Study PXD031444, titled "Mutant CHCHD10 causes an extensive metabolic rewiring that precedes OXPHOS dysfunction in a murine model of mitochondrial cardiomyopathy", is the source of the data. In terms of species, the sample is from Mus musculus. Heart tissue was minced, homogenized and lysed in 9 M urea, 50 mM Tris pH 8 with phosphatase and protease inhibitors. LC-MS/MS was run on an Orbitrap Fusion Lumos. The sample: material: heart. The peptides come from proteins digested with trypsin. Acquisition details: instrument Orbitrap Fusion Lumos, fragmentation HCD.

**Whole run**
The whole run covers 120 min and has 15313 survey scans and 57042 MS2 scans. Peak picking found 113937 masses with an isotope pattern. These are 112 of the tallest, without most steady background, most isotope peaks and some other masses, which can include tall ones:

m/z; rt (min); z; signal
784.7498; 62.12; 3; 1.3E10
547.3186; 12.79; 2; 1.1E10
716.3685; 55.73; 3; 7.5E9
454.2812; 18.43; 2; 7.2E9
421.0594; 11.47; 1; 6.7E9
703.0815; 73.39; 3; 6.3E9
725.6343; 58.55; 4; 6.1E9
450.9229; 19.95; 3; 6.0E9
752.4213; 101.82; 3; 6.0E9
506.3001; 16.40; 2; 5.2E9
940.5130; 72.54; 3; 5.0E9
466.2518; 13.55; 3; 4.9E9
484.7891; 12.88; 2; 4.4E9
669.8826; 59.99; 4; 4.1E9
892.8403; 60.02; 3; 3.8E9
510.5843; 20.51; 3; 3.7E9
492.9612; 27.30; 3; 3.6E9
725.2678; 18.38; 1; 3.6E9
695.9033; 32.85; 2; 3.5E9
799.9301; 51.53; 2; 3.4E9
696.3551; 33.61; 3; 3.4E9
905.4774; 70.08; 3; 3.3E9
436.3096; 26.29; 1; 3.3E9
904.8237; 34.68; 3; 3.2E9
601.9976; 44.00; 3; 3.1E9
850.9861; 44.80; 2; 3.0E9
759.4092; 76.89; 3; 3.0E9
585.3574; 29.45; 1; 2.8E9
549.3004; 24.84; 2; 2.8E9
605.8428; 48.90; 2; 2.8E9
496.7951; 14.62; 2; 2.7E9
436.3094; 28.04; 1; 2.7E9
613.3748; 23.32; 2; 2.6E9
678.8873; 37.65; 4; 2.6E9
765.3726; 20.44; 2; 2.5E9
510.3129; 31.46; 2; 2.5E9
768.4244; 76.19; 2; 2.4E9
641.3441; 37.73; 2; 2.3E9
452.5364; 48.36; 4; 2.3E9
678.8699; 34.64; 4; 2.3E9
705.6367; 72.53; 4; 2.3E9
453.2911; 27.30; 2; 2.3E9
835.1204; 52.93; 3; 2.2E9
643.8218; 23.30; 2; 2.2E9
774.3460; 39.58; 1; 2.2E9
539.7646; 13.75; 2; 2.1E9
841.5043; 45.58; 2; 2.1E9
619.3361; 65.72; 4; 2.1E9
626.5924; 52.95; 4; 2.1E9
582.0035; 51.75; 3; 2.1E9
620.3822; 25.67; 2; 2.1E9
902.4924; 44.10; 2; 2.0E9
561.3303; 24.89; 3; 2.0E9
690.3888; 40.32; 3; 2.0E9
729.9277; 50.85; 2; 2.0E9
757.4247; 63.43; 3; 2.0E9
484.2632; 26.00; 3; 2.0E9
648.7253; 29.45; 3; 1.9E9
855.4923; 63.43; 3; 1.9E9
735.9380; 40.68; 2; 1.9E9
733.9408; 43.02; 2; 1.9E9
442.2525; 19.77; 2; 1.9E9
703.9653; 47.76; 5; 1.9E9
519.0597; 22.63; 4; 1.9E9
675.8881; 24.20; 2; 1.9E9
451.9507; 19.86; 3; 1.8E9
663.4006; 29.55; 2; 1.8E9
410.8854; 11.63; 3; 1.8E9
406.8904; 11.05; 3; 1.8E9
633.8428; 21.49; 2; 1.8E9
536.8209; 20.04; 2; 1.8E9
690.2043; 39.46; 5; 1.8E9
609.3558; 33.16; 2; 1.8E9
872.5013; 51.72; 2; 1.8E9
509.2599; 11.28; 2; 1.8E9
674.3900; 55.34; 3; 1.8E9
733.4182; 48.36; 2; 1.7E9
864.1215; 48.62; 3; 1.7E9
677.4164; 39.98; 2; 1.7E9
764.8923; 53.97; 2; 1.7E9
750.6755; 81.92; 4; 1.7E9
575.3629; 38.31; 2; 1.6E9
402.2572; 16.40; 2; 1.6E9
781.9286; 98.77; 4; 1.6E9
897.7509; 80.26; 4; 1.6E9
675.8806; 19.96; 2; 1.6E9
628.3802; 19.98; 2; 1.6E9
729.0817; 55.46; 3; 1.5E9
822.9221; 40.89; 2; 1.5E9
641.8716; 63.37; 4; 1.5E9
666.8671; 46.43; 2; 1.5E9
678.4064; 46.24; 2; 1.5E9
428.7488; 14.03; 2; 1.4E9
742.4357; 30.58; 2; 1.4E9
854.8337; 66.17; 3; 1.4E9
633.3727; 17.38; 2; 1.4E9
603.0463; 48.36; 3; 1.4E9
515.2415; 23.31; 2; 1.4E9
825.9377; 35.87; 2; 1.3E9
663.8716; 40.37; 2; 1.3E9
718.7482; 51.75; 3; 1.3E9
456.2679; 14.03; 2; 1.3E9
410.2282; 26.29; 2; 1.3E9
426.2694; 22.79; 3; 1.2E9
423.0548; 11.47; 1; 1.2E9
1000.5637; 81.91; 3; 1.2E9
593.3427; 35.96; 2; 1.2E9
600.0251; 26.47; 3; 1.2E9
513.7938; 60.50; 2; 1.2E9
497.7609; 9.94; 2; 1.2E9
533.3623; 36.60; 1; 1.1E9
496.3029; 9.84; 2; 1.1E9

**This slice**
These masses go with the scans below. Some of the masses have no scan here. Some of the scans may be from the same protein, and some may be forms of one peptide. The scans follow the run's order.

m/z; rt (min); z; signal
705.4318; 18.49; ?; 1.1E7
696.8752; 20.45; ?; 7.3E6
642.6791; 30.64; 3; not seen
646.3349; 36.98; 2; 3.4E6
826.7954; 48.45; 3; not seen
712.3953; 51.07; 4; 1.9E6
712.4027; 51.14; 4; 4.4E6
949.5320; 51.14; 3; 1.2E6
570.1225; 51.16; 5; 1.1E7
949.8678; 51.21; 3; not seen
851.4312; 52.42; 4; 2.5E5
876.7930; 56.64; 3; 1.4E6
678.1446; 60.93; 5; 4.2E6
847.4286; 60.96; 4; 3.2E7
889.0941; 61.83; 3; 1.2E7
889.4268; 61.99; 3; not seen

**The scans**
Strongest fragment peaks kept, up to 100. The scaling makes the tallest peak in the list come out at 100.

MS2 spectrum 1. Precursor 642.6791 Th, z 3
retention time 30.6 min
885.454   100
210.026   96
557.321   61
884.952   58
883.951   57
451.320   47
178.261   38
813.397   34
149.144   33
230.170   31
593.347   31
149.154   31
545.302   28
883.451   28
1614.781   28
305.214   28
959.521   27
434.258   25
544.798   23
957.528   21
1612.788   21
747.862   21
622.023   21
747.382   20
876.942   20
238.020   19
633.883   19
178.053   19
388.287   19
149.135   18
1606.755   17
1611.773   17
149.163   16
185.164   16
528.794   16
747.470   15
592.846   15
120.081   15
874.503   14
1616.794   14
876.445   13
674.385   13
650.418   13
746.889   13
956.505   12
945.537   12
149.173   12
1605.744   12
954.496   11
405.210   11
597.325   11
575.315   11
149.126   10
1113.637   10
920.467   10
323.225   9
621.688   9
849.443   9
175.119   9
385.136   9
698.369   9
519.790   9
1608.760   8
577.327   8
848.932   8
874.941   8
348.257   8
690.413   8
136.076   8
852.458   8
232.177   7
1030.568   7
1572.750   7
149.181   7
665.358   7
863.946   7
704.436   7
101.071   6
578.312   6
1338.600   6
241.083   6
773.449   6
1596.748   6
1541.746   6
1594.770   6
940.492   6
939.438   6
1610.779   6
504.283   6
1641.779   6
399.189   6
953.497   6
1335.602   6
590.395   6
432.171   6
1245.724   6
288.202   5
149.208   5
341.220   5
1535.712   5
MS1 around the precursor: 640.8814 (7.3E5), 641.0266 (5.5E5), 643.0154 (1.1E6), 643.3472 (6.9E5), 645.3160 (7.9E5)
Assignments: y1+ = 451.320, y7+ = 1113.637, y7++ = 557.321, y9++ = 665.358, y10++ = 746.889, b1+ = 434.258, b2+ = 597.325, b3+ = 698.369, b4+ = 813.397, y2-NH3+ = 590.395, y3-NH3+ = 704.436, b6-H2O+ = 939.438, F immonium = 120.081, Y immonium = 136.076, tag ion = 305.214
Peptide: (+304.21)-EYTDGSFTNRK(+304.21)
Probability: 95%
Protein: Ceruloplasmin (Cp, Q61147)

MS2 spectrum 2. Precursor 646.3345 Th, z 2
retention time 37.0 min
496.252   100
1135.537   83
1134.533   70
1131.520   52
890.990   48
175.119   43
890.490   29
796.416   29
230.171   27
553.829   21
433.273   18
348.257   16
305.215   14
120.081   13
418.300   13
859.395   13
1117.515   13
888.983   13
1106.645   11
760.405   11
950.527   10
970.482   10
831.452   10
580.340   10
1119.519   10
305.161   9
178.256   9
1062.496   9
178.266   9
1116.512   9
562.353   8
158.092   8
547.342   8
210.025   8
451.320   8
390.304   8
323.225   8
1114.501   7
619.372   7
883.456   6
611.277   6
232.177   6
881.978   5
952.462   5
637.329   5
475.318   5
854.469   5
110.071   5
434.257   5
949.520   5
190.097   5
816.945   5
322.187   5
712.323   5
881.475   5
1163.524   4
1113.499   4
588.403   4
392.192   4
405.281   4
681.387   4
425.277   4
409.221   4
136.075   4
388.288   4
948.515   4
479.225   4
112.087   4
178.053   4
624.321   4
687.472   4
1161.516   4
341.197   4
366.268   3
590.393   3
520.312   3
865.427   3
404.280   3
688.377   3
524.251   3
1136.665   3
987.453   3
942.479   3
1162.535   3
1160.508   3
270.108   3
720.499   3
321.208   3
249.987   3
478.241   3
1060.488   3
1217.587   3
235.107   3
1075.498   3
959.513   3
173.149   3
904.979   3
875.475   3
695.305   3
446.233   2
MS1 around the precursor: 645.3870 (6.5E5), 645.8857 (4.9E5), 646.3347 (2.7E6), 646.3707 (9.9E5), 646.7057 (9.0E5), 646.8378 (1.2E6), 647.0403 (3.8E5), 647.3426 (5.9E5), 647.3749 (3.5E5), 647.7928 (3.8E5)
Assignments: y1+ = 175.119, y2+ = 322.187, y3+ = 409.221, y4+ = 496.252, y5+ = 611.277, y6+ = 712.323, y7+ = 859.395, b1+ = 433.273, b2+ = 580.340, b3+ = 681.387, b4+ = 796.416, b5+ = 883.456, b6+ = 970.482, y1-NH3+ = 158.092, y2-NH3+ = 305.161, y3-NH3+ = 392.192, y4-H2O+ = 478.241, y4-NH3+ = 479.225, y6-NH3+ = 695.305, b6-H2O+ = 952.462, a1+ = 405.281, a6+ = 942.479, parent-H2O++ = 637.329, R-NH3 immonium = 112.087, F immonium = 120.081, tag ion = 305.215
Peptide: (+304.21)-QFTDSSFR
Probability: 99%
Protein: Ceruloplasmin (Cp, Q61147)

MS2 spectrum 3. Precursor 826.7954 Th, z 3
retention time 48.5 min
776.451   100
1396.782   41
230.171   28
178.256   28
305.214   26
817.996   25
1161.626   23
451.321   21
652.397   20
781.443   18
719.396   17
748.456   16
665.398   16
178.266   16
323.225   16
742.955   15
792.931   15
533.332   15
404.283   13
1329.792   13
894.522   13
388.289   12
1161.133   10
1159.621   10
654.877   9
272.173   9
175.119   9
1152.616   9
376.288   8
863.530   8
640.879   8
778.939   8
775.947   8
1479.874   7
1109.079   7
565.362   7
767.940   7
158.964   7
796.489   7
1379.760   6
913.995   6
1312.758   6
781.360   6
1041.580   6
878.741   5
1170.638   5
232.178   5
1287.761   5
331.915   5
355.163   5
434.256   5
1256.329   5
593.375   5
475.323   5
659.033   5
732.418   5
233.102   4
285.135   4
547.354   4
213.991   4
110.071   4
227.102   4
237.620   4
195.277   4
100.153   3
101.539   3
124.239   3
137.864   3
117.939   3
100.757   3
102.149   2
Assignments: y1+ = 451.321, y2+ = 565.362, y3+ = 652.397, y4+ = 781.443, y5+ = 894.522, y7+ = 1170.638, b1+ = 404.283, b4++ = 533.332, b6++ = 654.877, b7++ = 719.396, b8++ = 792.931, b10++ = 913.995, y2-H2O+ = 547.354, y7-H2O+ = 1152.616, a1+ = 376.288, tag ion = 305.214
Peptide: (+304.21)-VNK(+304.21)DNEEFLESNK(+304.21)
Probability: 99%
Protein: Ceruloplasmin (Cp, Q61147)

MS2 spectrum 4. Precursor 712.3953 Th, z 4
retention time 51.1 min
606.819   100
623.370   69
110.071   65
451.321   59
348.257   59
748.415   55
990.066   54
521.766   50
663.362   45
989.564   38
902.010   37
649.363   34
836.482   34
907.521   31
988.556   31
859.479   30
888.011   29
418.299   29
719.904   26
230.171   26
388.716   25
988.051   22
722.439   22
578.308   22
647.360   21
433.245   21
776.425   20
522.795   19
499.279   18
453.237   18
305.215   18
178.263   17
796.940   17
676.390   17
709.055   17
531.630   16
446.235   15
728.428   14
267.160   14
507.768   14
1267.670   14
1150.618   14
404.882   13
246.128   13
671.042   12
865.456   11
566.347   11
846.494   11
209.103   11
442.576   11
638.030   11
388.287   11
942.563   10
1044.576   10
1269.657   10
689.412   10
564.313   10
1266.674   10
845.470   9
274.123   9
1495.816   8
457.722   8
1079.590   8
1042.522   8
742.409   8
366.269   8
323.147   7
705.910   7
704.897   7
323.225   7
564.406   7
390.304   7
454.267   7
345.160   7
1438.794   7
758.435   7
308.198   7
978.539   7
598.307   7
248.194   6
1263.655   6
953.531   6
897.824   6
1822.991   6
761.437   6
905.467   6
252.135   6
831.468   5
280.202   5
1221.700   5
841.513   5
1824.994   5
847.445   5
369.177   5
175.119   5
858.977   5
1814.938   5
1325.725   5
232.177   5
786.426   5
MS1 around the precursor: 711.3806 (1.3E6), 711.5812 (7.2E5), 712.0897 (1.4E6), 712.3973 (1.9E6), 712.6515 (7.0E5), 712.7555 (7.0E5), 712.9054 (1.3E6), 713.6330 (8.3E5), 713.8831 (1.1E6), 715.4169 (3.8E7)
Assignments: y1+ = 451.321, y2+ = 566.347, y3+ = 623.370, y4+ = 722.439, y5+ = 836.482, y6+ = 907.521, y6++ = 454.267, y7+ = 1044.576, y7++ = 522.795, y10++ = 676.390, y11++ = 704.897, y12++ = 761.437, y14++ = 846.494, b4+ = 776.425, b4++ = 388.716, b5+ = 905.467, b5++ = 453.237, b6+ = 1042.522, b6++ = 521.766, b7++ = 578.308, b8++ = 606.819, b8+++ = 404.882, b9+ = 1325.725, b9++ = 663.362, b9+++ = 442.576, b10+ = 1438.794, b10++ = 719.904, b11+ = 1495.816, b11++ = 748.415, b11+++ = 499.279, b12++ = 796.940, b12+++ = 531.630, b13++ = 845.470, b14++ = 902.010, b15+++ = 647.360, b16+++ = 671.042, b17+++ = 709.055, b8-NH3++ = 598.307, int HA = 209.103, int GPP = 252.135, int PPI = 308.198, int HAN = 323.147, H immonium = 110.071, tag ion = 305.215
Peptide: (+304.21)-RAEDEHLGILGPPIHANVGDK(+304.21)
Probability: 90%
Protein: Ceruloplasmin (Cp, Q61147)

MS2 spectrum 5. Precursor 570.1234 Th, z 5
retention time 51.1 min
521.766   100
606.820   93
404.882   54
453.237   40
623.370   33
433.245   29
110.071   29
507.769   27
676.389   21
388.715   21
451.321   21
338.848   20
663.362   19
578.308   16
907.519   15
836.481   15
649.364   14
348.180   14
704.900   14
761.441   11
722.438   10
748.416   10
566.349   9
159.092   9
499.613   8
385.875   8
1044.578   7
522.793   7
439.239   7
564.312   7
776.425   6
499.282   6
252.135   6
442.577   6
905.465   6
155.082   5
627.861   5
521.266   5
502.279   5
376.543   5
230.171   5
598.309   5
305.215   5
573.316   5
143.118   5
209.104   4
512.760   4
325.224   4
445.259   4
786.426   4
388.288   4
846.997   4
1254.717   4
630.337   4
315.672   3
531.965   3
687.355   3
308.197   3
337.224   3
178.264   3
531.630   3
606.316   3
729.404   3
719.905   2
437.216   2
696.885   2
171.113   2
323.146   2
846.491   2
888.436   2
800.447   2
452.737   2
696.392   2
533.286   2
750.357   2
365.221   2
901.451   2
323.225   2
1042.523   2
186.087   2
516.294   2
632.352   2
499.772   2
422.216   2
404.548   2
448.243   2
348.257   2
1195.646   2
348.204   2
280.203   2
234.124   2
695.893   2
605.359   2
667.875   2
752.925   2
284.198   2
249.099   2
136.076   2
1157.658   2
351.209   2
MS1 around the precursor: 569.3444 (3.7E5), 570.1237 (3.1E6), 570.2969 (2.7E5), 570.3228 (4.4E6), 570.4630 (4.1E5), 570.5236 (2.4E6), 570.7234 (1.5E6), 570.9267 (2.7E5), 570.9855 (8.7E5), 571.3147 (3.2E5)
Same neutral mass as scan 4, at another charge and at about the same time. Shared peaks include that scan's y5+, y6+, y7+, y7++, y10++, y11++, y12++ and y14++.
Assignments: y1+ = 451.321, y2+ = 566.349, y3+ = 623.370, y4+ = 722.438, y5+ = 836.481, y6+ = 907.519, y7+ = 1044.578, y7++ = 522.793, y8+ = 1157.658, y9+ = 1254.717, y9++ = 627.861, y10++ = 676.389, y11++ = 704.900, y12++ = 761.441, y14++ = 846.491, y18+++ = 729.404, b4+ = 776.425, b4++ = 388.715, b5+ = 905.465, b5++ = 453.237, b6+ = 1042.523, b6++ = 521.766, b6+++ = 348.180, b7++ = 578.308, b7+++ = 385.875, b8++ = 606.820, b8+++ = 404.882, b9++ = 663.362, b9+++ = 442.577, b10++ = 719.905, b11++ = 748.416, b11+++ = 499.282, b12+++ = 531.630, y3-H2O+ = 605.359, y6-H2O++ = 445.259, y10-NH3++ = 667.875, y11-H2O++ = 695.893, y11-NH3++ = 696.392, y12-NH3++ = 752.925, b5-NH3+ = 888.436, b6-H2O++ = 512.760, b8-NH3++ = 598.309, int LG-CO = 143.118, int GP = 155.082, int LG = 171.113, int AN = 186.087, int HA = 209.104, int GPP = 252.135, int LGI = 284.198, int PPI = 308.197, int HAN = 323.146, int PIH = 348.204, int LGPP = 365.221, int HANV = 422.216, int EHLG = 437.216, int PPIHA = 516.294, int PIHAN = 533.286, int PPIHAN = 630.337, int PIHANV = 632.352, H immonium = 110.071, tag ion = 305.215, b11+++ 13C = 499.613, b12+++ 13C = 531.965, y14++ 13C = 846.997
Peptide: (+304.21)-RAEDEHLGILGPPIHANVGDK(+304.21)
Probability: 99%
Protein: Ceruloplasmin (Cp, Q61147)

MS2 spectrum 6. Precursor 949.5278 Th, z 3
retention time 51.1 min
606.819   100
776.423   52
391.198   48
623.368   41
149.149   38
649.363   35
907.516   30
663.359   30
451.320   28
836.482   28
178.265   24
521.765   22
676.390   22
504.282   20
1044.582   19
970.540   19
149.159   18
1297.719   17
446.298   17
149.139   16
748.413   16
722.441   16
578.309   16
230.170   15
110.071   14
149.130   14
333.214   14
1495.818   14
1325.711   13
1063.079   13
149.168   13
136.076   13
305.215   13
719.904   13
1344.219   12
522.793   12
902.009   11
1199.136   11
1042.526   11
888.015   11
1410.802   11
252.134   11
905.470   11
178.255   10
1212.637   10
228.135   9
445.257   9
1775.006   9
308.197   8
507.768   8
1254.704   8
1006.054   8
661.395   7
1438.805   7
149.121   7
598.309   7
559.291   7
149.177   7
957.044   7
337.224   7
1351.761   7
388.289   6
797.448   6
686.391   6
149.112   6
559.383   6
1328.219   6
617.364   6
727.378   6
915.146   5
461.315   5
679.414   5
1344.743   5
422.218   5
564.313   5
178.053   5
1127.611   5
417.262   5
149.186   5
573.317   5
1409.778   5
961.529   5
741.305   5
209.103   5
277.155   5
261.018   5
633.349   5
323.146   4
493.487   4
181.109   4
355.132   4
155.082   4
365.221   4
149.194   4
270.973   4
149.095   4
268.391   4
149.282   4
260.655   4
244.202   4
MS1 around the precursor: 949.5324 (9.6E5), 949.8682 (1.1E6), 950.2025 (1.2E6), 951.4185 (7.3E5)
The same neutral mass as scan 4, in a different charge state and at about the same time. Recurring here: that scan's y1+, y3+, y4+, y5+, y6+, y7+, y7++ and y10++.
Assignments: y1+ = 451.320, y3+ = 623.368, y4+ = 722.441, y5+ = 836.482, y6+ = 907.516, y7+ = 1044.582, y7++ = 522.793, y9+ = 1254.704, y10+ = 1351.761, y10++ = 676.390, b1+ = 461.315, b3+ = 661.395, b4+ = 776.423, b5+ = 905.470, b6+ = 1042.526, b6++ = 521.765, b7++ = 578.309, b8+ = 1212.637, b8++ = 606.819, b9+ = 1325.711, b9++ = 663.359, b10+ = 1438.805, b10++ = 719.904, b11+ = 1495.818, b11++ = 748.413, b14++ = 902.009, b15++ = 970.540, b16++ = 1006.054, b17++ = 1063.079, y6-H2O++ = 445.257, b8-NH3++ = 598.309, b15-H2O++ = 961.529, a9+ = 1297.719, a10+ = 1410.802, int GP = 155.082, int HA-CO = 181.109, int HA = 209.103, int GPP = 252.134, int PPI = 308.197, int HAN = 323.146, int LGPP = 365.221, int HANV = 422.218, H immonium = 110.071, tag ion = 305.215
Peptide: (+304.21)-RAEDEHLGILGPPIHANVGDK(+304.21)
Probability: 99%
Protein: Ceruloplasmin (Cp, Q61147)

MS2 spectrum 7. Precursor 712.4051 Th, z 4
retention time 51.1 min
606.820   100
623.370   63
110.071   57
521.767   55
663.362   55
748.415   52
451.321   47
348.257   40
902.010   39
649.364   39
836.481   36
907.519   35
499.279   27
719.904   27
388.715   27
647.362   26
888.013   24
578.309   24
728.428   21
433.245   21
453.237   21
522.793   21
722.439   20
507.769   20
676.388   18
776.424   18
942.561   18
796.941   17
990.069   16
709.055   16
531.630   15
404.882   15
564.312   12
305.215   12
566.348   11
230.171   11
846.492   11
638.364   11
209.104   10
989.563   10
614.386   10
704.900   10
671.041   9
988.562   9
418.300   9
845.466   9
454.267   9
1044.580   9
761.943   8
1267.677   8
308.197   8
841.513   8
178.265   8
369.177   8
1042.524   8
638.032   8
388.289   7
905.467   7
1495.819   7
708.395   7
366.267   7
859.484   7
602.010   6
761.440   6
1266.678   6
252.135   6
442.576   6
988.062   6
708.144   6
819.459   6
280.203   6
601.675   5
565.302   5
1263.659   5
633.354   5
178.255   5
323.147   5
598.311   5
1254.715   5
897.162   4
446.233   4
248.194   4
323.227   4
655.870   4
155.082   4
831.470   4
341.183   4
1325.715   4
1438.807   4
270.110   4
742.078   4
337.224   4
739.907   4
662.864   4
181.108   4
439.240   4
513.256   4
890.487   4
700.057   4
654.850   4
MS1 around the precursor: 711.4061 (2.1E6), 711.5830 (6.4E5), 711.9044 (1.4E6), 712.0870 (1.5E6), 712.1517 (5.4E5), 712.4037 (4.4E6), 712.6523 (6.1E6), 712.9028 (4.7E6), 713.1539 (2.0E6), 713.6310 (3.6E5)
Same neutral mass as scan 5, in a different charge state and at about the same time. Shared peaks include that scan's y6+, y7+, y7++, y9+, y10++, y11++, y12++ and y14++.
Assignments: y1+ = 451.321, y2+ = 566.348, y3+ = 623.370, y4+ = 722.439, y5+ = 836.481, y6+ = 907.519, y6++ = 454.267, y7+ = 1044.580, y7++ = 522.793, y9+ = 1254.715, y10++ = 676.388, y11++ = 704.900, y12++ = 761.440, y14++ = 846.492, b4+ = 776.424, b4++ = 388.715, b5+ = 905.467, b5++ = 453.237, b6+ = 1042.524, b6++ = 521.767, b7++ = 578.309, b8++ = 606.820, b8+++ = 404.882, b9+ = 1325.715, b9++ = 663.362, b9+++ = 442.576, b10+ = 1438.807, b10++ = 719.904, b11+ = 1495.819, b11++ = 748.415, b11+++ = 499.279, b12++ = 796.941, b12+++ = 531.630, b13++ = 845.466, b14++ = 902.010, b14+++ = 601.675, b15+++ = 647.362, b16+++ = 671.041, b17+++ = 709.055, b18+++ = 742.078, y5-NH3+ = 819.459, y6-NH3+ = 890.487, b6-NH3++ = 513.256, b8-NH3++ = 598.311, b9-NH3++ = 654.850, b11-NH3++ = 739.907, parent-NH3++++ = 708.144, int GP = 155.082, int HA-CO = 181.108, int HA = 209.104, int GPP = 252.135, int PPI = 308.197, int HAN = 323.147, H immonium = 110.071, tag ion = 305.215, b14+++ 13C = 602.010, parent-NH3++++ 13C = 708.395, y12++ 13C = 761.943
Peptide: (+304.21)-RAEDEHLGILGPPIHANVGDK(+304.21)
Probability: 90%
Protein: Ceruloplasmin (Cp, Q61147)

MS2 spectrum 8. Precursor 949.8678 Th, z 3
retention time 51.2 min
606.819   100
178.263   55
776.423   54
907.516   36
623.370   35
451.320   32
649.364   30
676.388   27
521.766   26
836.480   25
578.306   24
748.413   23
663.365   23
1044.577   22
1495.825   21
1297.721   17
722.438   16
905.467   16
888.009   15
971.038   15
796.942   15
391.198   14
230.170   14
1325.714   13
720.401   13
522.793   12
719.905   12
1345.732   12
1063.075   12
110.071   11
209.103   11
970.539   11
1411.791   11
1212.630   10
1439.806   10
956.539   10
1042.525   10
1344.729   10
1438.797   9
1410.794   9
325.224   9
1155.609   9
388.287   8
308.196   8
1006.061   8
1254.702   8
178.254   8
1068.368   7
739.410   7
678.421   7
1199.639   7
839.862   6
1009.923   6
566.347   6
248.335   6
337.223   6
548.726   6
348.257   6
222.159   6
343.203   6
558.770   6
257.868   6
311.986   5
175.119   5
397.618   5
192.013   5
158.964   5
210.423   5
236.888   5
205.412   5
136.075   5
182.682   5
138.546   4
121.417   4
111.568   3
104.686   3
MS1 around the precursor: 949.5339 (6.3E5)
Assignments: y1+ = 451.320, y2+ = 566.347, y3+ = 623.370, y4+ = 722.438, y5+ = 836.480, y6+ = 907.516, y7+ = 1044.577, y7++ = 522.793, y10++ = 676.388, b4+ = 776.423, b5+ = 905.467, b6+ = 1042.525, b6++ = 521.766, b7+ = 1155.609, b7++ = 578.306, b8+ = 1212.630, b8++ = 606.819, b9+ = 1325.714, b9++ = 663.365, b10+ = 1438.797, b10++ = 719.905, b11+ = 1495.825, b11++ = 748.413, b12++ = 796.942, b15++ = 970.539, b16++ = 1006.061, b17++ = 1063.075, b11-H2O++ = 739.410, a9+ = 1297.721, int HA = 209.103, int PPI = 308.196, H immonium = 110.071, b10++ 13C = 720.401, b15++ 13C = 971.038, b10+ 13C = 1439.806
Peptide: (+304.21)-RAEDEHLGILGPPIHANVGDK(+304.21) as its M+1 isotope
Probability: 99%
Protein: Ceruloplasmin (Cp, Q61147)

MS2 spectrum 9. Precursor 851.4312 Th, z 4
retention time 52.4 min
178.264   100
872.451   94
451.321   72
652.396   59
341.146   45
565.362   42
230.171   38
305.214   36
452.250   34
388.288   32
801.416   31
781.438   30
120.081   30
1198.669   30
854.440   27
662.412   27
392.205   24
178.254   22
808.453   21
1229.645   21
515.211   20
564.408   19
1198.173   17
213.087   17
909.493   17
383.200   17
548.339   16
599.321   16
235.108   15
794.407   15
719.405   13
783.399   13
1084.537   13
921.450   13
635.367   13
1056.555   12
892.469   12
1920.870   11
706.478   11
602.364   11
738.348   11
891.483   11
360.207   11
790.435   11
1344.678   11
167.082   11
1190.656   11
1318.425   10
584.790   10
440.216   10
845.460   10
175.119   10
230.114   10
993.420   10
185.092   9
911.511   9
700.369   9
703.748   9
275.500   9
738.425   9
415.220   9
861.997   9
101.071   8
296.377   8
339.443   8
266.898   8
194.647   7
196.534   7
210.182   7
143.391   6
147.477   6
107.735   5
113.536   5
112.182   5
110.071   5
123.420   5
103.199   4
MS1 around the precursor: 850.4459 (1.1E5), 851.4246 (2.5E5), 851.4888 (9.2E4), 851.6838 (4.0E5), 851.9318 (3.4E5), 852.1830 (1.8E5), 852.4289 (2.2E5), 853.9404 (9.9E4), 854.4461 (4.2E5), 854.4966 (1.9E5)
Assignments: y1+ = 451.321, y2+ = 565.362, y3+ = 652.396, y4+ = 781.438, y5+ = 909.493, y6+ = 1056.555, b1+ = 452.250, b2+ = 599.321, b3+ = 700.369, b4+ = 801.416, b5+ = 872.451, b7+ = 1084.537, y2-NH3+ = 548.339, y3-NH3+ = 635.367, y5-H2O+ = 891.483, y5-NH3+ = 892.469, b4-H2O+ = 783.399, b5-CH4SO+ = 808.453, b5-H2O+ = 854.440, int PDQ = 341.146, int PDQV = 440.216, Q immonium = 101.071, F immonium = 120.081, tag ion = 305.214
Peptide: (+304.21)-M(+15.99)FTTAPDQVDK(+304.21)EDEDFQESNK(+304.21)
Probability: 99%
Protein: Ceruloplasmin (Cp, Q61147)

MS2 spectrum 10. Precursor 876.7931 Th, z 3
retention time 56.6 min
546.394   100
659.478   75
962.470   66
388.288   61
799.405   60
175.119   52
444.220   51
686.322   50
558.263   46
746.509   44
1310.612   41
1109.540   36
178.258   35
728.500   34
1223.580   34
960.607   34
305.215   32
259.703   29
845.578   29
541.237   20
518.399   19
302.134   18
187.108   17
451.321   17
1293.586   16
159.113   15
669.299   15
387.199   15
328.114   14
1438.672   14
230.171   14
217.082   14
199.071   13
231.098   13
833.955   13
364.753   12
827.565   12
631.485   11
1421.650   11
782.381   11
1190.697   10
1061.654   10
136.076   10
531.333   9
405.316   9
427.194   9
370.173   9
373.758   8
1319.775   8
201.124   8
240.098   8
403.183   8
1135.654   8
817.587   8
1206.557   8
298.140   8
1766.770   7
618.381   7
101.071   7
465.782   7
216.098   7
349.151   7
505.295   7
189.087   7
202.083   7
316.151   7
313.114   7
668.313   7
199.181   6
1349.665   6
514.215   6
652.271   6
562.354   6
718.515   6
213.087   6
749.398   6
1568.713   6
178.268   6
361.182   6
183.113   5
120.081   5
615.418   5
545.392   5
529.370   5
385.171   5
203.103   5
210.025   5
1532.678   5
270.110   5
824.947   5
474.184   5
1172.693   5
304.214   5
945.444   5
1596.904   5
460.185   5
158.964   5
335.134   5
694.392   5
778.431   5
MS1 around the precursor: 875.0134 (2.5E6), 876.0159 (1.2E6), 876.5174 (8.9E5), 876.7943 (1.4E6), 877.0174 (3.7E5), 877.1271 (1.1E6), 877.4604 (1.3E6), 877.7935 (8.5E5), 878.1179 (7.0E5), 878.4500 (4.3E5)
Assignments: y1+ = 175.119, y3+ = 387.199, y4+ = 444.220, y5+ = 558.263, y6+ = 686.322, y7+ = 799.405, y8+ = 962.470, y9+ = 1109.540, y10+ = 1223.580, y11+ = 1310.612, y12+ = 1438.672, b2+ = 546.394, b3+ = 659.478, b4+ = 746.509, b4++ = 373.758, b5+ = 845.578, b6+ = 960.607, b7+ = 1061.654, b7++ = 531.333, b8+ = 1190.697, b12++ = 833.955, y3-NH3+ = 370.173, y4-NH3+ = 427.194, y5-NH3+ = 541.237, y6-H2O+ = 668.313, y6-NH3+ = 669.299, y7-NH3+ = 782.381, y8-NH3+ = 945.444, y10-NH3+ = 1206.557, y11-NH3+ = 1293.586, y12-NH3+ = 1421.650, y15-NH3+ = 1766.770, b2-NH3+ = 529.370, b4-H2O+ = 728.500, b4-H2O++ = 364.753, b5-H2O+ = 827.565, b8-H2O+ = 1172.693, b10-H2O++ = 694.392, b12-H2O++ = 824.947, a1+ = 405.316, a2+ = 518.399, a3+ = 631.485, a4+ = 718.515, a5+ = 817.587, int SV-CO = 159.113, int IS-H2O = 183.113, int SV = 187.108, int DT-CO = 189.087, int DT-H2O = 199.071, int IS = 201.124, int SN = 202.083, int TE-CO = 203.103, int PD = 213.087, int QS = 216.098, int DT = 217.082, int TE = 231.098, int GPD = 270.110, int VDT-H2O = 298.140, int SVD = 302.134, int VDT = 316.151, int SNF = 349.151, int SVDT = 403.183, int DTEQ = 474.184, Q immonium = 101.071, F immonium = 120.081, Y immonium = 136.076, tag ion = 305.215
Peptide: K(+304.21)LISVDTEQSNFYLQNGPDR
Probability: 99%
Protein: Ceruloplasmin (Cp, Q61147)

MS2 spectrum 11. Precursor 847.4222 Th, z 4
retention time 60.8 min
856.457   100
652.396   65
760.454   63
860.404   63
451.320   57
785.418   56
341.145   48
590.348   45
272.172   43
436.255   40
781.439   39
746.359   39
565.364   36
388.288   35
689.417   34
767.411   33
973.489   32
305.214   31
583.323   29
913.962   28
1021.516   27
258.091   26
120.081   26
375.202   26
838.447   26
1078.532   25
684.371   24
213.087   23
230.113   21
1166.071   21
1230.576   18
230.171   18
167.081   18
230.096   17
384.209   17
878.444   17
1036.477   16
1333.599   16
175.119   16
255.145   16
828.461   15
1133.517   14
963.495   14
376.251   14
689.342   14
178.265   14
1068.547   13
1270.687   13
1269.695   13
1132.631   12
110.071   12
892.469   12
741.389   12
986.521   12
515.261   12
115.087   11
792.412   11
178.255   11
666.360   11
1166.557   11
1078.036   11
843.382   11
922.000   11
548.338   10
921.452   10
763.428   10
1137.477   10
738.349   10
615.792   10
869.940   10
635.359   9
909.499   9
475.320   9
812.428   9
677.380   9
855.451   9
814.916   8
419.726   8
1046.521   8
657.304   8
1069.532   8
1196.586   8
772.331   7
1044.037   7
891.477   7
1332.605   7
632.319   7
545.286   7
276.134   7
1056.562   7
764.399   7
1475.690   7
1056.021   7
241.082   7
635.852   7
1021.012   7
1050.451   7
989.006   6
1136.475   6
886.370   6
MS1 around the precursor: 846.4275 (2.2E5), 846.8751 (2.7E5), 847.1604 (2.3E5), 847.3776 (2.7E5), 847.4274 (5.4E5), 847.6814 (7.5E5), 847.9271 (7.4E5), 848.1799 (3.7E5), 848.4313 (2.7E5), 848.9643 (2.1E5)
Relative to scan 9, the neutral mass is about 16.04 Da lighter. The peaks in common include scan 9's y1+, y2+, y3+, y4+, y5+ and y6+.
Assignments: y1+ = 451.320, y2+ = 565.364, y3+ = 652.396, y4+ = 781.439, y5+ = 909.499, y6+ = 1056.562, y11++ = 989.006, y12++ = 1046.521, b1+ = 436.255, b2+ = 583.323, b3+ = 684.371, b4+ = 785.418, b5+ = 856.457, b8+ = 1196.586, b11++ = 922.000, b12++ = 986.521, b13++ = 1044.037, b15++ = 1166.071, y2-NH3+ = 548.338, y4-H2O+ = 763.428, y5-NH3+ = 892.469, b3-H2O+ = 666.360, b4-H2O+ = 767.411, b5-H2O+ = 838.447, a5+ = 828.461, int PDQ = 341.145, int DK(+304.21)E = 677.380, int DK(+304.21)ED = 792.412, F immonium = 120.081, tag ion = 305.214
Peptide: (+304.21)-MFTTAPDQVDK(+304.21)EDEDFQESNK(+304.21)
Probability: 90%
Protein: Ceruloplasmin (Cp, Q61147)

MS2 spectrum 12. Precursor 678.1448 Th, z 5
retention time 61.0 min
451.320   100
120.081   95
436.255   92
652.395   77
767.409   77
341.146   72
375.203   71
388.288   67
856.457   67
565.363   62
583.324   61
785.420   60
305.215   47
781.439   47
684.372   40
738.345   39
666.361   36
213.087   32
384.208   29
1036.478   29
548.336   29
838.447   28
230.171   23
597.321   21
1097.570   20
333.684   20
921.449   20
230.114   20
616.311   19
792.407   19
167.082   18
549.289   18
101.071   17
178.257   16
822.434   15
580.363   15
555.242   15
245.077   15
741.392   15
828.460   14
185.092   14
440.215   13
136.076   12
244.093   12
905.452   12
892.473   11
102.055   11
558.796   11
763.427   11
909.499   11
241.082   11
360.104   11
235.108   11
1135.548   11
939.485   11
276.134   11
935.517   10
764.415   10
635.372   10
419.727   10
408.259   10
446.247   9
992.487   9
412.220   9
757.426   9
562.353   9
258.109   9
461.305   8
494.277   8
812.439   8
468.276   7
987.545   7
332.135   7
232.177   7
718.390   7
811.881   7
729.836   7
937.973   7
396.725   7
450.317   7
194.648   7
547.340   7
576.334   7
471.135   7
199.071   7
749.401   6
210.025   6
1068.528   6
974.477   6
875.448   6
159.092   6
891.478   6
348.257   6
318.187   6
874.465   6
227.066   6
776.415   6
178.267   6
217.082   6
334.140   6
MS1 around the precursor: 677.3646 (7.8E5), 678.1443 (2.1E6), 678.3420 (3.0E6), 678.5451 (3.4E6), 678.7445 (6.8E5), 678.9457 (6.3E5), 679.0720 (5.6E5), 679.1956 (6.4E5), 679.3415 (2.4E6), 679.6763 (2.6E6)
Same neutral mass as scan 11, at another charge and at about the same time. Recurring here: scan 11's b3+, b4+, b5+, y1+, y2+, y3+, y4+ and y5+.
Assignments: y1+ = 451.320, y2+ = 565.363, y3+ = 652.395, y4+ = 781.439, y5+ = 909.499, b1+ = 436.255, b2+ = 583.324, b3+ = 684.372, b4+ = 785.420, b5+ = 856.457, b7+ = 1068.528, y2-NH3+ = 548.336, y3-NH3+ = 635.372, y3-NH3++ = 318.187, y4-H2O+ = 763.427, y4-NH3+ = 764.415, y5-H2O+ = 891.478, y5-NH3+ = 892.473, y5-H2O++ = 446.247, b3-H2O+ = 666.361, b4-H2O+ = 767.409, b5-H2O+ = 838.447, a1+ = 408.259, a4+ = 757.426, a5+ = 828.460, int PD-CO = 185.092, int ES-H2O = 199.071, int PD = 213.087, int ES = 217.082, int ED-H2O = 227.066, int QE-CO = 230.114, int DQ = 244.093, int ED = 245.077, int QE = 258.109, int FQ = 276.134, int PDQ = 341.146, int DED = 360.104, int PDQV = 440.215, int PDQVD = 555.242, int K(+304.21)E = 562.353, int DK(+304.21)ED = 792.407, int PDQVDK(+304.21) = 987.545, Q immonium = 101.071, E immonium = 102.055, F immonium = 120.081, tag ion = 305.215
Peptide: (+304.21)-MFTTAPDQVDK(+304.21)EDEDFQESNK(+304.21)
Probability: 99%
Protein: Ceruloplasmin (Cp, Q61147)

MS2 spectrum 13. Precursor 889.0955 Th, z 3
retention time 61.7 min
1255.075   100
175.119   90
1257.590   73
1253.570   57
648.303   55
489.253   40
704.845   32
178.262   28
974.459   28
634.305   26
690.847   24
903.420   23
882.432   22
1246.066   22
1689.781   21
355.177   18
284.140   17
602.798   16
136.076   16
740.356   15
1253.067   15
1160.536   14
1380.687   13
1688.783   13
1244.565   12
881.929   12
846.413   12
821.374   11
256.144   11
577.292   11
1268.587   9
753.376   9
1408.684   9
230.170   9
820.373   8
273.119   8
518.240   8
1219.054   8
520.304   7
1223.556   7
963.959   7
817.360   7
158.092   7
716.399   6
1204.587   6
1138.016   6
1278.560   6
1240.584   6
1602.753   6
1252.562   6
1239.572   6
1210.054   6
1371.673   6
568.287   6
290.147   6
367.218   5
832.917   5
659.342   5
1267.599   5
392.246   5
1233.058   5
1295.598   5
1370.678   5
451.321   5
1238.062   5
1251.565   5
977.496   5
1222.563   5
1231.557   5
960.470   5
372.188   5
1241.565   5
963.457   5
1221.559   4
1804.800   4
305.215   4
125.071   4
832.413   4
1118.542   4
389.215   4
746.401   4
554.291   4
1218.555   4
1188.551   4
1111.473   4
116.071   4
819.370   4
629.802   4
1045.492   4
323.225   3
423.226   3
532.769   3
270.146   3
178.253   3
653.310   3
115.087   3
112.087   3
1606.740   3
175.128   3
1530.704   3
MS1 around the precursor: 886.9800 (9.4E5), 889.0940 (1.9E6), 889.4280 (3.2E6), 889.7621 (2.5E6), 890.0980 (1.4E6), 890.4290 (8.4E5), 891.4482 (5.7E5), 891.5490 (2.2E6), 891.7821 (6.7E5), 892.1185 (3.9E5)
Assignments: y1+ = 175.119, y2+ = 290.147, y3+ = 389.215, y5+ = 577.292, y6+ = 740.356, y7+ = 903.420, y8+ = 974.459, y9+ = 1160.536, y10+ = 1257.590, y11+ = 1370.678, y12+ = 1530.704, y14+ = 1688.783, b1+ = 392.246, b3+ = 520.304, b5++ = 367.218, b7+ = 977.496, b7++ = 489.253, b8++ = 532.769, b9++ = 568.287, b10+ = 1295.598, b10++ = 648.303, b11+ = 1408.684, b11++ = 704.845, b12++ = 753.376, b13++ = 846.413, b14++ = 881.929, b15++ = 963.457, y1-NH3+ = 158.092, y2-NH3+ = 273.119, y3-NH3+ = 372.188, y10-H2O+ = 1239.572, b5-NH3+ = 716.399, b6-NH3++ = 423.226, b7-NH3+ = 960.470, b9-NH3+ = 1118.542, b10-NH3+ = 1278.560, a10+ = 1267.599, a11+ = 1380.687, int PW-CO = 256.144, int PW = 284.140, int PWA = 355.177, int PWAY = 518.240, R-NH3 immonium = 112.087, Y immonium = 136.076, tag ion = 305.215, b14++ 13C = 882.432, b15++ 13C = 963.959, y10-H2O+ 13C = 1240.584, y11+ 13C = 1371.673, y14+ 13C = 1689.781
Peptide: (+304.21)-SGAGREDSAC(+57.02)IPWAYYSTVDR
Probability: 99%
Protein: Ceruloplasmin (Cp, Q61147)

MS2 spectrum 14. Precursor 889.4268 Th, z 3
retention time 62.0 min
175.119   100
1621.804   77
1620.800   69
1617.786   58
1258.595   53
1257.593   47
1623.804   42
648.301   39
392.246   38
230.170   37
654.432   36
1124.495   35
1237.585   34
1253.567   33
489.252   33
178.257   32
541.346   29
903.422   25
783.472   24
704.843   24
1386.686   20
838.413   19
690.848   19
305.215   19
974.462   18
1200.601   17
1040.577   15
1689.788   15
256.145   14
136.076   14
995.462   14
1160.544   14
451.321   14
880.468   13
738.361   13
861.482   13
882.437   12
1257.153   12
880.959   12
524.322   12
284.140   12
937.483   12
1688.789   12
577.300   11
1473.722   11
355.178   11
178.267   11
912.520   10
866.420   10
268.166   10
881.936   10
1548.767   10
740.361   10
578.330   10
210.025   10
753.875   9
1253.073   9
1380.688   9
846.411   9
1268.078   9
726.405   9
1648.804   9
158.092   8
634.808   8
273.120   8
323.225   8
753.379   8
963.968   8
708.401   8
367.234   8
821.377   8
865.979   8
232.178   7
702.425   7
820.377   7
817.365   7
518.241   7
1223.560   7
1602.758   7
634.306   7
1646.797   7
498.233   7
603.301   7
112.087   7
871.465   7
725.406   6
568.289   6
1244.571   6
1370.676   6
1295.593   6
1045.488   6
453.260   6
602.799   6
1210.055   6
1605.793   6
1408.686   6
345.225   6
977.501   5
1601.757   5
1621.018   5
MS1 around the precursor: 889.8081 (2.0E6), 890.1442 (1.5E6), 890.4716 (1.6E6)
Assignments: y1+ = 175.119, y5+ = 577.300, y6+ = 740.361, y7+ = 903.422, y8+ = 974.462, y9+ = 1160.544, y10+ = 1257.593, y11+ = 1370.676, y13+ = 1601.757, y14+ = 1688.789, b1+ = 392.246, b7+ = 977.501, b7++ = 489.252, b9++ = 568.289, b10+ = 1295.593, b10++ = 648.301, b11+ = 1408.686, b11++ = 704.843, b12++ = 753.379, b13++ = 846.411, b14++ = 881.936, y1-NH3+ = 158.092, y2-NH3+ = 273.120, b20-NH3++ = 1237.585, a11+ = 1380.688, int PWA = 355.178, int PWAY = 518.241, R-NH3 immonium = 112.087, Y immonium = 136.076, tag ion = 305.215, b12++ 13C = 753.875, b14++ 13C = 882.437, y10+ 13C = 1258.595, y13+ 13C = 1602.758, y14+ 13C = 1689.788
Peptide: (+304.21)-SGAGREDSAC(+57.02)IPWAYYSTVDR as its M+1 isotope
Probability: 99%
Protein: Ceruloplasmin (Cp, Q61147)

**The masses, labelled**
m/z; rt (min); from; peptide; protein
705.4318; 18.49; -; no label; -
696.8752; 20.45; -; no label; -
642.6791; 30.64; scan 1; (+304.21)-EYTDGSFTNRK(+304.21); Cp
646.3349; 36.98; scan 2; (+304.21)-QFTDSSFR; Cp
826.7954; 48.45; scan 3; (+304.21)-VNK(+304.21)DNEEFLESNK(+304.21); Cp
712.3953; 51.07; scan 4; (+304.21)-RAEDEHLGILGPPIHANVGDK(+304.21); Cp
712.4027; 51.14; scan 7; (+304.21)-RAEDEHLGILGPPIHANVGDK(+304.21); Cp
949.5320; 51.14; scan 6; (+304.21)-RAEDEHLGILGPPIHANVGDK(+304.21); Cp
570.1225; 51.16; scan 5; (+304.21)-RAEDEHLGILGPPIHANVGDK(+304.21); Cp
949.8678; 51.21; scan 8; (+304.21)-RAEDEHLGILGPPIHANVGDK(+304.21) as its M+1 isotope; Cp
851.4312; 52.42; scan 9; (+304.21)-M(+15.99)FTTAPDQVDK(+304.21)EDEDFQESNK(+304.21); Cp
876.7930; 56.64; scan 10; K(+304.21)LISVDTEQSNFYLQNGPDR; Cp
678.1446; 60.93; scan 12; (+304.21)-MFTTAPDQVDK(+304.21)EDEDFQESNK(+304.21); Cp
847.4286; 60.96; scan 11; (+304.21)-MFTTAPDQVDK(+304.21)EDEDFQESNK(+304.21); Cp
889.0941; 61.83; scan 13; (+304.21)-SGAGREDSAC(+57.02)IPWAYYSTVDR; Cp
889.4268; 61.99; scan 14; (+304.21)-SGAGREDSAC(+57.02)IPWAYYSTVDR as its M+1 isotope; Cp

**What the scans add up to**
- Scans 1, 2, 3, 4, 5, 6, 7, 8, 9, 10, 11, 12, 13 and 14: 7 peptides of Ceruloplasmin (Cp, Q61147). These scans cover residues 43-62, 426-436, 594-614, 781-788, 794-814, 860-880 and 940-952 of its 1061 residues.